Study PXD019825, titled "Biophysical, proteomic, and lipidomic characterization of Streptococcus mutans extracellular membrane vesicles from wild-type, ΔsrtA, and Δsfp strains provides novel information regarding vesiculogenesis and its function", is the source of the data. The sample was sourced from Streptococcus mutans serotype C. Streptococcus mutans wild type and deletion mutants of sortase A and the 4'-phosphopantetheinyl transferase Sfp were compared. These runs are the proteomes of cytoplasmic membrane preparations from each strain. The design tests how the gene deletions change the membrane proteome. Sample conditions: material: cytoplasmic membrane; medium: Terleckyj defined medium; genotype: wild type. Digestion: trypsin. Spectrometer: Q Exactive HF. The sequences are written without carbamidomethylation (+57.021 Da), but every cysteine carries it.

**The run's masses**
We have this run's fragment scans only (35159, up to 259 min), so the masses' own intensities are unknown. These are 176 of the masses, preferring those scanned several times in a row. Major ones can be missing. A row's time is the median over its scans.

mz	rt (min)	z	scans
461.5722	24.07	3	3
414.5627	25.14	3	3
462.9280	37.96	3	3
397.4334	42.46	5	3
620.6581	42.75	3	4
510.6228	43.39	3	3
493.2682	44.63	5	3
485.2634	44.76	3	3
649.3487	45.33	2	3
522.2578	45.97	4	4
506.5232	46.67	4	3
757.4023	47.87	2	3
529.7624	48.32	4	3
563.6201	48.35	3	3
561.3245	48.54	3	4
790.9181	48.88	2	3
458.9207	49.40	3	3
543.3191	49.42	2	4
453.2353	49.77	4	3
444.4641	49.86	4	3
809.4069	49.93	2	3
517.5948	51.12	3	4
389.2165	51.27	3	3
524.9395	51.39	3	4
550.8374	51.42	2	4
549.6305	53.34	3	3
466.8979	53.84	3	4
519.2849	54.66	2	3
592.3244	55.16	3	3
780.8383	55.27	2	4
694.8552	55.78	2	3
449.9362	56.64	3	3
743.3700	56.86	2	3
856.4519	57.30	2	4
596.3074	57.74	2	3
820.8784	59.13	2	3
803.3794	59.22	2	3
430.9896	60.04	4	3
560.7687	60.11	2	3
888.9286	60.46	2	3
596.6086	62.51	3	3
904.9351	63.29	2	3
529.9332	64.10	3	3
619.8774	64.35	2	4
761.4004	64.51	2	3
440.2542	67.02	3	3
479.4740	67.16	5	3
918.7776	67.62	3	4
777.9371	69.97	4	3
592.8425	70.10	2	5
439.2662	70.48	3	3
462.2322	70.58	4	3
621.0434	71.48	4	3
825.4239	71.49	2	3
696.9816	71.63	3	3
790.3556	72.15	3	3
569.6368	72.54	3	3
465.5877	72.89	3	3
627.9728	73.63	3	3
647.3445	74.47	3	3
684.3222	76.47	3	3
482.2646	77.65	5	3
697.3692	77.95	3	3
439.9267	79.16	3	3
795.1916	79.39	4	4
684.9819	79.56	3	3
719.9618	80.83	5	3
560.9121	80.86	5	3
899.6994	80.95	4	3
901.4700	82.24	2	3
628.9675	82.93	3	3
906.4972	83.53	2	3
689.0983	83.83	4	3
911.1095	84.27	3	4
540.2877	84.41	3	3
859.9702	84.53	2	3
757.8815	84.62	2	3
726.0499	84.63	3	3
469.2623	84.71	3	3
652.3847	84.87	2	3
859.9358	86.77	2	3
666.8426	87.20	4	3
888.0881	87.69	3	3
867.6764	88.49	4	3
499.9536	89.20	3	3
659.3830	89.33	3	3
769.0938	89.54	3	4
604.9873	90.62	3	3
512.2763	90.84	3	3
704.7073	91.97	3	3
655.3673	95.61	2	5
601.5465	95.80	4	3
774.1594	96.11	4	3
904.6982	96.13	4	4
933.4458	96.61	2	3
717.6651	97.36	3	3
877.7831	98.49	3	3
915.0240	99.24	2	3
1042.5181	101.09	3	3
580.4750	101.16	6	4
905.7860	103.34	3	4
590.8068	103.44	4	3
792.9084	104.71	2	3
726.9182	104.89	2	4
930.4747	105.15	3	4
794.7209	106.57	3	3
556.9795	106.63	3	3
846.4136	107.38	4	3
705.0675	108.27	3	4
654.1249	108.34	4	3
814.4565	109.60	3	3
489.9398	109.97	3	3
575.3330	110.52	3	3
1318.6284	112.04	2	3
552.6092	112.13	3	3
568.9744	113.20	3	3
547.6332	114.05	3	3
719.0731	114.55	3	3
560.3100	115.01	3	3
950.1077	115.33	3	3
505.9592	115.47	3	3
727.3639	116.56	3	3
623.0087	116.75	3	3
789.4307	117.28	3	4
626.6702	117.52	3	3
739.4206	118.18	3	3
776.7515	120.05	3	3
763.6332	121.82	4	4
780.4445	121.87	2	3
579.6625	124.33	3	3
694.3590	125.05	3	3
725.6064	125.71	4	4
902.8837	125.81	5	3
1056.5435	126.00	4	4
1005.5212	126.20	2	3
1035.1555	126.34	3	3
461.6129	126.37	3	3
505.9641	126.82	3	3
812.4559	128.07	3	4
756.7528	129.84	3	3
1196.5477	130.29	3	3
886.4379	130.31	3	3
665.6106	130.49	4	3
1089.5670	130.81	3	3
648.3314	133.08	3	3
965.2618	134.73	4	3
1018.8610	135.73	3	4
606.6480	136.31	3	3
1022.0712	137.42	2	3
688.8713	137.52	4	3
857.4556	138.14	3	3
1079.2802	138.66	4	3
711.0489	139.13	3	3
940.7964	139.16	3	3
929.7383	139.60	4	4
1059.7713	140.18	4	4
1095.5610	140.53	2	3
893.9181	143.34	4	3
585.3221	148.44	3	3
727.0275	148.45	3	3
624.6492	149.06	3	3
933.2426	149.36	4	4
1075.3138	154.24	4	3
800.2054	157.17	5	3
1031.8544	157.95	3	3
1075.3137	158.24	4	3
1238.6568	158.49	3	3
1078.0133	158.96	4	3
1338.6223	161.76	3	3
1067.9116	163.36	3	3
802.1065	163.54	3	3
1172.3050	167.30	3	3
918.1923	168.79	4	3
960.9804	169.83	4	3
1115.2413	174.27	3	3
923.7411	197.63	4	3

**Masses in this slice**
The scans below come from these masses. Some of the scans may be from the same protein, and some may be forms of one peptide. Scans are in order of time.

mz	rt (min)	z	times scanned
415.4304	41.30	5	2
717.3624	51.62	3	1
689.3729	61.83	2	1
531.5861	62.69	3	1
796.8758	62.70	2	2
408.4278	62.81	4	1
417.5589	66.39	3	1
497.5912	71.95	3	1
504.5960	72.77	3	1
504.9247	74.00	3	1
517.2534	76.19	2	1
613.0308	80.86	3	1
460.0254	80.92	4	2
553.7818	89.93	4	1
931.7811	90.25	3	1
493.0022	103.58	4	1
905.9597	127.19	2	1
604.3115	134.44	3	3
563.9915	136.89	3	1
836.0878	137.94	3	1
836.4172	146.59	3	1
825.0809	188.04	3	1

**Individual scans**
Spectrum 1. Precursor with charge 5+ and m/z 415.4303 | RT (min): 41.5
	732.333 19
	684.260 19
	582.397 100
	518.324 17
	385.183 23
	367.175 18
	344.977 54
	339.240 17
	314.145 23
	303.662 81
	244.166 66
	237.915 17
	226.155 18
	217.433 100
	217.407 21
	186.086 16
Assignment: ANQAYVDLHGTAHLPLKPK (90%)
Assignments:
mz,ion
244.17,y2
582.40,y5
186.09,b2
314.15,b3
385.18,b4
226.16,y2-H2O
367.18,b4-H2O
339.24,internal-PLK

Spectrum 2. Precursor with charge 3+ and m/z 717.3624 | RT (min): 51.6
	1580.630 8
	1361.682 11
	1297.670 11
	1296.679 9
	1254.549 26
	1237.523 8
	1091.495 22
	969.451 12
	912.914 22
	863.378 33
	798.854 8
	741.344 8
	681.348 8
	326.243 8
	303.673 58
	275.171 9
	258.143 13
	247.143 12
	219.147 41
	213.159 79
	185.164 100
Assignment: IVIVEDNIYSGREEEEQK (90%)
Assignments:
mz,ion
275.17,y2
1091.50,y9
1254.55,y10
741.34,y12++
798.85,y13++
863.38,y14++
912.91,y15++
969.45,y16++
213.16,b2
326.24,b3
258.14,y2-NH3
1237.52,y10-NH3
185.16,a2

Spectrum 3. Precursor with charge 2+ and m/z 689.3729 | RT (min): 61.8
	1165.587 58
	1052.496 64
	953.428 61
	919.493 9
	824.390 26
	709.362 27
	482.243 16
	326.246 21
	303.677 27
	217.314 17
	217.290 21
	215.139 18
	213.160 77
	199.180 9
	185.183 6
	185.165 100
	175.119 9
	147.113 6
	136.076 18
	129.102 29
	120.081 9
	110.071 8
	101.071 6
Assignment: IVIVEDNIYSGR (99%)
Assignments:
mz,ion
175.12,y1
709.36,y6
824.39,y7
953.43,y8
1052.50,y9
1165.59,y10
213.16,b2
326.25,b3
185.17,a2
136.08,Y immonium

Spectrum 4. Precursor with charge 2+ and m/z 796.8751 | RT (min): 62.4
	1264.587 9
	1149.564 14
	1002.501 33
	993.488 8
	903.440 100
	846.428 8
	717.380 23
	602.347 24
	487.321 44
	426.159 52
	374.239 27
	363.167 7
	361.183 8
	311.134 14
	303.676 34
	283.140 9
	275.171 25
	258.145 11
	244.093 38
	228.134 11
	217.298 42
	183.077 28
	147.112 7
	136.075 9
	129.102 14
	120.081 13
Assignment: EAGADFVGEDDLVQK (99%)
Assignments:
mz,ion
147.11,y1
275.17,y2
374.24,y3
487.32,y4
602.35,y5
717.38,y6
846.43,y7
903.44,y8
1002.50,y9
1149.56,y10
1264.59,y11
129.10,y1-H2O
258.15,y2-NH3
183.08,b2-H2O
311.13,b4-H2O
426.16,b5-H2O
228.13,internal-VQ
244.09,internal-GAD
120.08,F immonium

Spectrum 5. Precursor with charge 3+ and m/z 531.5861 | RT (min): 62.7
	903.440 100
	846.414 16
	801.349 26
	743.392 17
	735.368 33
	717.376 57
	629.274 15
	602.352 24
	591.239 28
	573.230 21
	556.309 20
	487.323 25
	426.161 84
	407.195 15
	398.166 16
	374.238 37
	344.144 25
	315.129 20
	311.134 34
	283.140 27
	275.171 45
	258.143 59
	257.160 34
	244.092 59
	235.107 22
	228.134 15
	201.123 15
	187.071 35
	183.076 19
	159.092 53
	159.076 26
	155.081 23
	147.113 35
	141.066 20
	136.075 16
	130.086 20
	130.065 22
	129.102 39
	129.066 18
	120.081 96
The same neutral mass as scan 4, at another charge and at about the same time. The peaks in common include that scan's y1, y2, y3, y4, y5, y6, y7 and y8.
Assignment: EAGADFVGEDDLVQK (99%)
Assignments:
mz,ion
147.11,y1
275.17,y2
374.24,y3
487.32,y4
602.35,y5
717.38,y6
846.41,y7
903.44,y8
591.24,b6
129.10,y1-H2O
130.09,y1-NH3
257.16,y2-H2O
258.14,y2-NH3
183.08,b2-H2O
311.13,b4-H2O
426.16,b5-H2O
573.23,b6-H2O
129.07,internal-AG
159.08,internal-AD-CO
187.07,internal-AD
228.13,internal-VQ
244.09,internal-GAD
315.13,internal-AGAD
344.14,internal-DDL
120.08,F immonium

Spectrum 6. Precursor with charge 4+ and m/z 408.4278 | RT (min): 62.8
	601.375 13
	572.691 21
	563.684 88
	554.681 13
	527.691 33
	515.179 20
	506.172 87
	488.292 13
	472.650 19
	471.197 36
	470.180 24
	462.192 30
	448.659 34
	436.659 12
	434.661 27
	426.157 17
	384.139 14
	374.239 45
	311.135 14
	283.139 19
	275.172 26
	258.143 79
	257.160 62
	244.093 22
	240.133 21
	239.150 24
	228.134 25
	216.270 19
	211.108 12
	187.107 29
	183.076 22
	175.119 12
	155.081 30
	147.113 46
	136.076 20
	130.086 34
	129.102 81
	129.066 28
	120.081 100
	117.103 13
Assignment: EAGADFVGEDDLVQK plus a calcium ion in place of two protons (+37.947 Da), site not determined (40%)
Assignments:
mz,ion
147.11,y1
275.17,y2
374.24,y3
471.20,y8++
129.10,y1-H2O
130.09,y1-NH3
257.16,y2-H2O
258.14,y2-NH3
462.19,y8-H2O++
183.08,b2-H2O
311.14,b4-H2O
426.16,b5-H2O
244.09,internal-GAD
120.08,F immonium

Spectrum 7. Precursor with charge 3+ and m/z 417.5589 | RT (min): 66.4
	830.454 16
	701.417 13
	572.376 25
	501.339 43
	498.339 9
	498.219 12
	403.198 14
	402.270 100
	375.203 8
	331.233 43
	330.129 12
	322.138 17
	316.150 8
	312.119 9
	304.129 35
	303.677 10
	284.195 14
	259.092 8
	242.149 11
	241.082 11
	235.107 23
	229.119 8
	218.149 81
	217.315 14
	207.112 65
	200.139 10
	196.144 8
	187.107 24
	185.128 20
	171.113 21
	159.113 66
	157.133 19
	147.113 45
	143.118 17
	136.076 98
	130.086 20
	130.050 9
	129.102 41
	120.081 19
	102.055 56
Assignment: AYSVEEAVALAK (99%)
Assignments:
mz,ion
147.11,y1
218.15,y2
331.23,y3
402.27,y4
501.34,y5
572.38,y6
701.42,y7
830.45,y8
235.11,b2
322.14,b3
129.10,y1-H2O
130.09,y1-NH3
200.14,y2-H2O
304.13,b3-H2O
403.20,b4-H2O
207.11,a2
143.12,internal-AV-CO
157.13,internal-AL-CO
159.11,internal-SV-CO
171.11,internal-AV
185.13,internal-AL
187.11,internal-SV
229.12,internal-VE
241.08,internal-EE-H2O
242.15,internal-AVA
259.09,internal-EE
284.20,internal-VAL
312.12,internal-EEA-H2O
316.15,internal-SVE
330.13,internal-EEA
102.06,E immonium
136.08,Y immonium

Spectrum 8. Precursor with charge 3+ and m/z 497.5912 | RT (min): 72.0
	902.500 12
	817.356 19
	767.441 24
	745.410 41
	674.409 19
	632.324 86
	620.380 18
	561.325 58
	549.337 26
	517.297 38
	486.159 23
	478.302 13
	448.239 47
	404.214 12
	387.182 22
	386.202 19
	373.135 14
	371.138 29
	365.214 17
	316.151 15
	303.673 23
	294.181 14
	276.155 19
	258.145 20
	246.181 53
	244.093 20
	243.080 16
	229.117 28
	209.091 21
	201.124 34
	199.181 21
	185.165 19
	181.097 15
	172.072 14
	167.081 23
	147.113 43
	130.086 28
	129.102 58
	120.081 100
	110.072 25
Assignment: DKDLSEELLSDVK (90%)
Assignments:
mz,ion
147.11,y1
246.18,y2
448.24,y4
561.33,y5
674.41,y6
817.36,b7
129.10,y1-H2O
130.09,y1-NH3
316.15,internal-DLS
Probably mixed in: EMQDELLDLQEK, 3+, precursor 497.57. Ions: y2 276.16, y3 404.21, y4 517.30, y5 632.32, y6 745.41

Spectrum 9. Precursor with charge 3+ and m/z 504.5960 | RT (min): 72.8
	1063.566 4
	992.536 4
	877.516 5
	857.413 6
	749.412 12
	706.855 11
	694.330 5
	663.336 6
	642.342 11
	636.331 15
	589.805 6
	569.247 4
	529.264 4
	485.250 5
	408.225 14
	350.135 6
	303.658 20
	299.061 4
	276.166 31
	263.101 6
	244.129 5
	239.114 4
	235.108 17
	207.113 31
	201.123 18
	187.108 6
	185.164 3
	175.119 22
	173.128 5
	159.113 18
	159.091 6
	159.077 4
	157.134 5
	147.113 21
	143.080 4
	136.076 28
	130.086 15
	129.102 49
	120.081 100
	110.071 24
Assignment: VSFDADKLVENFK (99%)
Assignments:
mz,ion
147.11,y1
408.23,y3
636.33,y5
749.41,y6
877.52,y7
992.54,y8
1063.57,y9
589.81,y10++
663.34,y11++
706.86,y12++
187.11,b2
129.10,y1-H2O
130.09,y1-NH3
159.11,a2
207.11,internal-SF-CO
235.11,internal-SF
244.13,internal-DK
263.10,internal-FD
350.14,internal-SFD
120.08,F immonium

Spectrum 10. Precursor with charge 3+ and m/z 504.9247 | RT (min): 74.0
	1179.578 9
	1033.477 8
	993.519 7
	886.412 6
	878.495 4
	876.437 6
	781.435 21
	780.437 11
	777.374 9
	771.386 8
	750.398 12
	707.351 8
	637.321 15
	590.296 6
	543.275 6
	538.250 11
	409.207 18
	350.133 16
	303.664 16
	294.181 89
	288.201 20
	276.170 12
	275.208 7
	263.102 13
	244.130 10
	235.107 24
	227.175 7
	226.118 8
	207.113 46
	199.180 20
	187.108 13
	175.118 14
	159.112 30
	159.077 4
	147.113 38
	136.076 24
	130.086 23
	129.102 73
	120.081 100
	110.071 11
Relative to scan 9, this peptide measures about 0.99 Da heavier. The peaks in common include that scan's b2 and y1. Moved by the same mass: scan 9's y3 to 409.21, y5 to 637.32, y6 to 750.40, y7 to 878.50, y8 to 993.52.
Assignment: VSFDADKLVEN[Deamidated]FK (99%)
Assignments:
mz,ion
147.11,y1
294.18,y2
409.21,y3
538.25,y4
637.32,y5
750.40,y6
878.50,y7
993.52,y8
1179.58,y10
590.30,y10++
707.35,y12++
187.11,b2
876.44,b8
129.10,y1-H2O
130.09,y1-NH3
276.17,y2-H2O
159.11,a2
207.11,internal-SF-CO
235.11,internal-SF
244.13,internal-DK
263.10,internal-FD
350.13,internal-SFD
120.08,F immonium

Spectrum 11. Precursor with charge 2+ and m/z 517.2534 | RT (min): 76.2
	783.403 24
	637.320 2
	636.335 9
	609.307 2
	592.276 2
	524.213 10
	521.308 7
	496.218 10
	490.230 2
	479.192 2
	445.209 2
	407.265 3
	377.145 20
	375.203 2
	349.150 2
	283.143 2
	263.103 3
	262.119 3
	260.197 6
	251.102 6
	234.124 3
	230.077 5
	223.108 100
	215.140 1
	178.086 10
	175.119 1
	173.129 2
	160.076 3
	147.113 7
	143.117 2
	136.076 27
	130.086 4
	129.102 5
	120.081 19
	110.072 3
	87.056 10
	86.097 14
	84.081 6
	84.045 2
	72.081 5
Assignment: SYFDNFIK (99%)
Assignments:
mz,ion
147.11,y1
260.20,y2
407.27,y3
521.31,y4
636.34,y5
783.40,y6
251.10,b2
129.10,y1-H2O
130.09,y1-NH3
223.11,a2
230.08,internal-DN
234.12,internal-NF-CO
262.12,internal-NF
263.10,internal-FD
375.20,internal-NFI
377.15,internal-FDN
490.23,internal-DNFI
524.21,internal-FDNF
84.08,K-NH3 immonium
86.10,L/I immonium
87.06,N immonium
120.08,F immonium
136.08,Y immonium

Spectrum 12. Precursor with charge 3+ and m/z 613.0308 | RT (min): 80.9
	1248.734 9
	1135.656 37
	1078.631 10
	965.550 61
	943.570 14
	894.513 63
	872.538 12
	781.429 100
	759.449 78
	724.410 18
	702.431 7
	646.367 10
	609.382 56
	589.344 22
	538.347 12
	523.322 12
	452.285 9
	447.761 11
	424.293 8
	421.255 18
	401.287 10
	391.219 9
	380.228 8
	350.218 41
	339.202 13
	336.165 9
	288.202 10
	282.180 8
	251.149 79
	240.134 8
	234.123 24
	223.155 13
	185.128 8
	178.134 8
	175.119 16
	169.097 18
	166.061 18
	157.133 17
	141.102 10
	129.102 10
Assignment: LHVAPALGLALGDAHILR (99%)
Assignments:
mz,ion
175.12,y1
288.20,y2
401.29,y3
538.35,y4
609.38,y5
724.41,y6
781.43,y7
391.22,y7++
894.51,y8
447.76,y8++
965.55,y9
1078.63,y10
1135.66,y11
1248.73,y12
251.15,b2
350.22,b3
421.26,b4
589.34,b6
702.43,b7
759.45,b8
380.23,b8++
872.54,b9
943.57,b10
223.16,a2
141.10,internal-AP-CO
157.13,internal-AL-CO
169.10,internal-AP
185.13,internal-AL
240.13,internal-APA
282.18,internal-PAL
339.20,internal-VAPA
452.29,internal-PALGL
523.32,internal-PALGLA

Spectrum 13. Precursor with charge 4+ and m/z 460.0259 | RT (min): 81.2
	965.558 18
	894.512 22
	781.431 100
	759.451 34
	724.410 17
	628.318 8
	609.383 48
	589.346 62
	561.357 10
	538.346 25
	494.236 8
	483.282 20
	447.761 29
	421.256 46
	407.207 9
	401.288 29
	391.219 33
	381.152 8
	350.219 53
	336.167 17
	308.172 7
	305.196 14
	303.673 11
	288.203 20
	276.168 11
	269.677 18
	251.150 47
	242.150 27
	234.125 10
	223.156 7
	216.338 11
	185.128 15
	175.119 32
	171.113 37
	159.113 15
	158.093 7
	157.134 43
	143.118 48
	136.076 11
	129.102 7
The same neutral mass as scan 12, in a different charge state and at about the same time. Shared peaks include that scan's y4, y5, y6, y7, y7++, y8, y8++ and y9.
Assignment: LHVAPALGLALGDAHILR (99%)
Assignments:
mz,ion
175.12,y1
288.20,y2
401.29,y3
538.35,y4
269.68,y4++
609.38,y5
305.20,y5++
724.41,y6
781.43,y7
391.22,y7++
894.51,y8
447.76,y8++
965.56,y9
483.28,y9++
251.15,b2
350.22,b3
421.26,b4
589.35,b6
759.45,b8
158.09,y1-NH3
223.16,a2
143.12,internal-VA-CO
157.13,internal-AL-CO
171.11,internal-VA
185.13,internal-AL
242.15,internal-ALG
308.17,internal-HVA
381.15,internal-GDAH

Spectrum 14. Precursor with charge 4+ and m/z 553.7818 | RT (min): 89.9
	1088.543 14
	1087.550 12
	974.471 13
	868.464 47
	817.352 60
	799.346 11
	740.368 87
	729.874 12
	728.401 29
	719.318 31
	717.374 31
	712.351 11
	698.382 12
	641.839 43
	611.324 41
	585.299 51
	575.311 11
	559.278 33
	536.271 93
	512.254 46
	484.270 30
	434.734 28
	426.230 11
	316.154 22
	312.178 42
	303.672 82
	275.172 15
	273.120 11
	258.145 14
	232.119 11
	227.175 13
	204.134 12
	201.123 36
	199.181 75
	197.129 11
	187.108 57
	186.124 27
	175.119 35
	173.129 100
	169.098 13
Assignment: DKDLSEELLSDVKEVAEHR (99%)
Assignments:
mz,ion
175.12,y1
312.18,y2
512.25,y4
611.32,y5
740.37,y6
868.46,y7
434.73,y7++
484.27,y8++
585.30,y10++
641.84,y11++
698.38,y12++
559.28,b5
817.35,b7
799.35,b7-H2O
173.13,internal-LS-CO
199.18,internal-LL-CO
201.12,internal-LS
227.18,internal-LL
258.15,internal-KE

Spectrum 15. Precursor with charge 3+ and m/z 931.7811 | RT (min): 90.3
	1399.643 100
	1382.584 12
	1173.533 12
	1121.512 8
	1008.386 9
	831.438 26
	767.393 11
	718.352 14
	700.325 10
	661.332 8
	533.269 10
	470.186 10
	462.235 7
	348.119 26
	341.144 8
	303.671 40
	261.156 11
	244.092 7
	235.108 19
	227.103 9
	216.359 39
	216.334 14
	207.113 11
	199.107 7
Assignment: AYVQAGAGIVYDSVPENEYYETINK (90%)
Assignments:
mz,ion
261.16,y2
767.39,y6
1173.53,y9
1399.64,y11
700.33,y11++
235.11,b2
462.24,b4
533.27,b5
661.33,b7
718.35,b8
831.44,b9
207.11,a2
199.11,internal-PE-CO
227.10,internal-PE
244.09,internal-EN
341.14,internal-PEN
470.19,internal-PENE

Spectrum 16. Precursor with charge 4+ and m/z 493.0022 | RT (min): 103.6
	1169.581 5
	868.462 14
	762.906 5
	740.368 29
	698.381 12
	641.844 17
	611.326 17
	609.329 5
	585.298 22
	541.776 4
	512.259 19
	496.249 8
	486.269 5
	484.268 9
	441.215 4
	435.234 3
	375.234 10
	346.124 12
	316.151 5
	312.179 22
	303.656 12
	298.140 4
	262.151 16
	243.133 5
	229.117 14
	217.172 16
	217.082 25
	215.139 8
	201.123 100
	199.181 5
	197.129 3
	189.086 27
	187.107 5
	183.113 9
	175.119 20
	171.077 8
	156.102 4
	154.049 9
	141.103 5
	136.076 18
Relative to scan 14, this peptide measures about 243.12 Da lighter. Shared peaks include that scan's y4, y5, y6, y7, y8++, y10++, y11++ and y12++. Shifted by that mass: scan 14's b5 to 316.15 (b3 here).
Assignment: DLSEELLSDVKEVAEHR (99%)
Assignments:
mz,ion
175.12,y1
312.18,y2
441.22,y3
512.26,y4
611.33,y5
740.37,y6
868.46,y7
484.27,y8++
541.78,y9++
1169.58,y10
585.30,y10++
641.84,y11++
698.38,y12++
762.91,y13++
229.12,b2
316.15,b3
298.14,b3-H2O
201.12,a2
189.09,internal-SE-CO
215.14,internal-EL-CO
217.08,internal-SE
243.13,internal-EL
346.12,internal-SEE

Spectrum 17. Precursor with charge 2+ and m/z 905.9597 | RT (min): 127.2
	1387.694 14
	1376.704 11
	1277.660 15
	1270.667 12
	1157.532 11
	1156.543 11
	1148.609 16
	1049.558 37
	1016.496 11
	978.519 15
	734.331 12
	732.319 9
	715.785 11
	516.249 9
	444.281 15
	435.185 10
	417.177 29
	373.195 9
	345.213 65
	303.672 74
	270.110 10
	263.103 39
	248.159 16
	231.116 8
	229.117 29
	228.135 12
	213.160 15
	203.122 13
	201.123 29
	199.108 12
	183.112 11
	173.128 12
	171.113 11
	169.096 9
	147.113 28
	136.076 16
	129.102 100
Assignment: FDATVEVAYNLNIDVK (90%)
Assignments:
mz,ion
147.11,y1
978.52,y8
1049.56,y9
1148.61,y10
1277.66,y11
263.10,b2
435.19,b4
129.10,y1-H2O
417.18,b4-H2O
516.25,b5-H2O
136.08,Y immonium

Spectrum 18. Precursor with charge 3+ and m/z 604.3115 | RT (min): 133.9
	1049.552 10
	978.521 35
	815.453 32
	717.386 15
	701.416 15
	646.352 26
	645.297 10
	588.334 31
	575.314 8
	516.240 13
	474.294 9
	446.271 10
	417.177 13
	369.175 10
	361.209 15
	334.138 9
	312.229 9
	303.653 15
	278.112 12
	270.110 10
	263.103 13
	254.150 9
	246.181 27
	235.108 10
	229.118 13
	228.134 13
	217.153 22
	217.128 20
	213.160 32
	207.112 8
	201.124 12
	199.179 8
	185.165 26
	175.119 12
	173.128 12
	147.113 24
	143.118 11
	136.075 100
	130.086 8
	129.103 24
The same neutral mass as scan 17, at another charge, but 7 min later. Shared peaks include that scan's b2, y1, y8 and y9.
Assignment: FDATVEVAYNLNIDVK (99%)
Assignments:
mz,ion
147.11,y1
246.18,y2
361.21,y3
474.29,y4
588.33,y5
701.42,y6
815.45,y7
978.52,y8
1049.55,y9
263.10,b2
334.14,b3
129.10,y1-H2O
130.09,y1-NH3
417.18,b4-H2O
516.24,b5-H2O
645.30,b6-H2O
235.11,a2
173.13,internal-TV-CO
201.12,internal-TV
228.13,internal-NL
229.12,internal-VE
278.11,internal-YN
136.08,Y immonium

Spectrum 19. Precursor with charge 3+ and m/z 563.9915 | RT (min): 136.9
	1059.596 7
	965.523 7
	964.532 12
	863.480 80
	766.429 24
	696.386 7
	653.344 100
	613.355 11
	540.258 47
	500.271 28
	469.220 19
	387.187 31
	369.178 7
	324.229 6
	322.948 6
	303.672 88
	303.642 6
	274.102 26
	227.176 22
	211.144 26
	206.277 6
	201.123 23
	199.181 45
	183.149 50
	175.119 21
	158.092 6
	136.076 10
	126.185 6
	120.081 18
Assignment: ILSADILTPILAYMR (99%)
Assignments:
mz,ion
175.12,y1
469.22,y3
540.26,y4
653.34,y5
766.43,y6
863.48,y7
964.53,y8
227.18,b2
500.27,b5
613.36,b6
158.09,y1-NH3
1059.60,y9-H2O
199.18,a2
183.15,internal-PI-CO
201.12,internal-LS
211.14,internal-PI
274.10,internal-SAD
324.23,internal-PIL
387.19,internal-LSAD
136.08,Y immonium

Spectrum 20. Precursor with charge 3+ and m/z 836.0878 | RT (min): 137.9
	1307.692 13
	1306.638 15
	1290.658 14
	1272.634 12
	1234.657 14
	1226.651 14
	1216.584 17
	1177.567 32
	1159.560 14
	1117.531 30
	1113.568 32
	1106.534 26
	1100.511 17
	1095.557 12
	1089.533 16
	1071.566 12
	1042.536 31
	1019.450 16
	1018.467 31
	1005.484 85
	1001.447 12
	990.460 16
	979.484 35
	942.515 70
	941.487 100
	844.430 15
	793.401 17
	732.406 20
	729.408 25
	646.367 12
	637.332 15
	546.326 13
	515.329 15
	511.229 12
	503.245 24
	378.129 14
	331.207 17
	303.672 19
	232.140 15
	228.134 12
Assignment: INGGWLDFDVVIATPDM[Oxidation]MAIVGR (95%)
Assignments:
mz,ion
232.14,y2
331.21,y3
515.33,y5
646.37,y6
793.40,y7
1005.48,y9
503.25,y9++
1106.53,y10
1177.57,y11
1290.66,y12
228.13,b2
1018.47,b9
1117.53,b10
1216.58,b11
729.41,y7-CH4SO
844.43,y8-CH4SO
941.49,y9-CH4SO
1042.54,y10-CH4SO
1113.57,y11-CH4SO
1159.56,y11-H2O
1226.65,y12-CH4SO
1272.63,y12-H2O
511.23,b5-NH3
1001.45,b9-NH3
1100.51,b10-NH3
990.46,a9
1089.53,a10
378.13,internal-DFD

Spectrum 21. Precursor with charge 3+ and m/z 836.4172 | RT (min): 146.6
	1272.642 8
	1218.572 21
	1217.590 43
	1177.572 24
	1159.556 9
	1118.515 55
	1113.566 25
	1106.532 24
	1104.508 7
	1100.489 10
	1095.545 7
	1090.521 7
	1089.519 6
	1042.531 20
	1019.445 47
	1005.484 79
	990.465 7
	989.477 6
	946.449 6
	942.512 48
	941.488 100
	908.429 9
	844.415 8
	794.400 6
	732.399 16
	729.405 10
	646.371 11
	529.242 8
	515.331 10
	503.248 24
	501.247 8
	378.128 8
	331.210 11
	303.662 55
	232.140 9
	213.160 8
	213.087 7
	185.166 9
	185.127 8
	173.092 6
Compared with scan 20, the neutral mass is about 0.99 Da heavier. Shared peaks include that scan's y2, y3, y5, y6, y9, y9++, y10 and y11. Shifted by that mass: that scan's b9 to 1019.45, b10 to 1118.52, b11 to 1217.59.
Assignment: IN[Deamidated]GGWLDFDVVIATPDM[Oxidation]MAIVGR (85%) or IN[Deamidated]GGWLDFDVVIATPDMM[Oxidation]AIVGR (10%)
Assignments, taking the likeliest candidate:
mz,ion
232.14,y2
331.21,y3
515.33,y5
646.37,y6
908.43,y8
1005.48,y9
503.25,y9++
1106.53,y10
1177.57,y11
529.24,b5
1019.45,b9
1118.52,b10
1217.59,b11
729.41,y7-CH4SO
941.49,y9-CH4SO
1042.53,y10-CH4SO
1089.52,y10-NH3
1113.57,y11-CH4SO
1159.56,y11-H2O
1272.64,y12-H2O
501.25,a5
1090.52,a10
173.09,internal-AT
185.13,internal-IA
185.17,internal-VI-CO
213.09,internal-PD
213.16,internal-VI
378.13,internal-DFD

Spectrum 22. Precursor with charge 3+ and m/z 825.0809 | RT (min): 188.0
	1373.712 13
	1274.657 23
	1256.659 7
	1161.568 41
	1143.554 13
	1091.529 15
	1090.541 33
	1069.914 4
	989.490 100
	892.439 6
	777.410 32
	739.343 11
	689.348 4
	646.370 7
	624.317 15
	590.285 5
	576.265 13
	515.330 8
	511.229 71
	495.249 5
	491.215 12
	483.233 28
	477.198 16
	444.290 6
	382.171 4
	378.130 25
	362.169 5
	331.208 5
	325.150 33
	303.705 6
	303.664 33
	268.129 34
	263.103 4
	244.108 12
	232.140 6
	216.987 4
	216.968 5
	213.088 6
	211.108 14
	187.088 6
Relative to scan 20, the neutral mass is about 33.02 Da lighter. Recurring here: that scan's y2, y3, y5 and y6.
Assignment: IN[Ammonia-loss]GGWLDFDVVIATPDMMAIVGR (75%)
Assignments:
mz,ion
232.14,y2
331.21,y3
444.29,y4
515.33,y5
646.37,y6
777.41,y7
892.44,y8
989.49,y9
495.25,y9++
1090.54,y10
1161.57,y11
1274.66,y12
1373.71,y13
211.11,b2
268.13,b3
325.15,b4
511.23,b5
624.32,b6
739.34,b7
1143.55,y11-H2O
1256.66,y12-H2O
483.23,a5
213.09,internal-PD
244.11,internal-GW
263.10,internal-DF
362.17,internal-FDV
378.13,internal-DFD
477.20,internal-DFDV
491.22,internal-LDFD

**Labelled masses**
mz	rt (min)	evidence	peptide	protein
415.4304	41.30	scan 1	ANQAYVDLHGTAHLPLKPK	carbonic anhydrase (A0AAX1K1F6)
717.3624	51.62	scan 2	IVIVEDNIYSGREEEEQK	trpE
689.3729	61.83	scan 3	IVIVEDNIYSGR	trpE
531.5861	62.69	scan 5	EAGADFVGEDDLVQK	rplA
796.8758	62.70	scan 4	EAGADFVGEDDLVQK	rplA
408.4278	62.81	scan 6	EAGADFVGEDDLVQK + a calcium ion in place of two protons (+37.947 Da) (site open) (only a guess)	rplA, if the peptide is right
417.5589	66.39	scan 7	AYSVEEAVALAK	rplA
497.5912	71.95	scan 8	DKDLSEELLSDVK	trpE
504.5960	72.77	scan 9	VSFDADKLVENFK	rplA
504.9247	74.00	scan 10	VSFDADKLVEN[Deamidated]FK	rplA
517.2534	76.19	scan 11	SYFDNFIK	carbonic anhydrase (A0AAX1K1F6)
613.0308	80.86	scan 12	LHVAPALGLALGDAHILR	carbonic anhydrase (A0AAX1K1F6)
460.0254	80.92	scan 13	LHVAPALGLALGDAHILR	carbonic anhydrase (A0AAX1K1F6)
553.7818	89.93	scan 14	DKDLSEELLSDVKEVAEHR	trpE
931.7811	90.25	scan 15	AYVQAGAGIVYDSVPENEYYETINK	trpE
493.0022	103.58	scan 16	DLSEELLSDVKEVAEHR	trpE
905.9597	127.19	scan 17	FDATVEVAYNLNIDVK	rplA
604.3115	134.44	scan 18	FDATVEVAYNLNIDVK	rplA
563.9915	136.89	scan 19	ILSADILTPILAYMR	trpE
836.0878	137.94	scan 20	INGGWLDFDVVIATPDM[Oxidation]MAIVGR	rplA
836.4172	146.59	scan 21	IN[Deamidated]GGWLDFDVVIATPDM[Oxidation]MAIVGR (site uncertain)	rplA
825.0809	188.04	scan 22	IN[Ammonia-loss]GGWLDFDVVIATPDMMAIVGR (uncertain)	rplA, if the peptide is right

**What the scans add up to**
- Scans 1, 11, 12 and 13: 3 peptides of carbonic anhydrase (IGS65_006230, A0AAX1K1F6). These scans cover residues 2-28 and 41-58 of its 164 residues.
- Scans 2, 3, 8, 14, 15, 16 and 19: 7 peptides of Anthranilate synthase component 1 (trpE, A0AAX1K1B5). These scans cover residues 5-19, 138-155, 285-303 and 418-442 of its 453 residues.
- Scans 4, 5, 7, 9, 10, 17, 18, 20 and 21: 5 peptides of Large ribosomal subunit protein uL1 (rplA, Q8DSY0). These scans cover residues 20-31, 38-53, 89-126 and 178-190 of its 229 residues. Scans 6 and 22 may belong here too.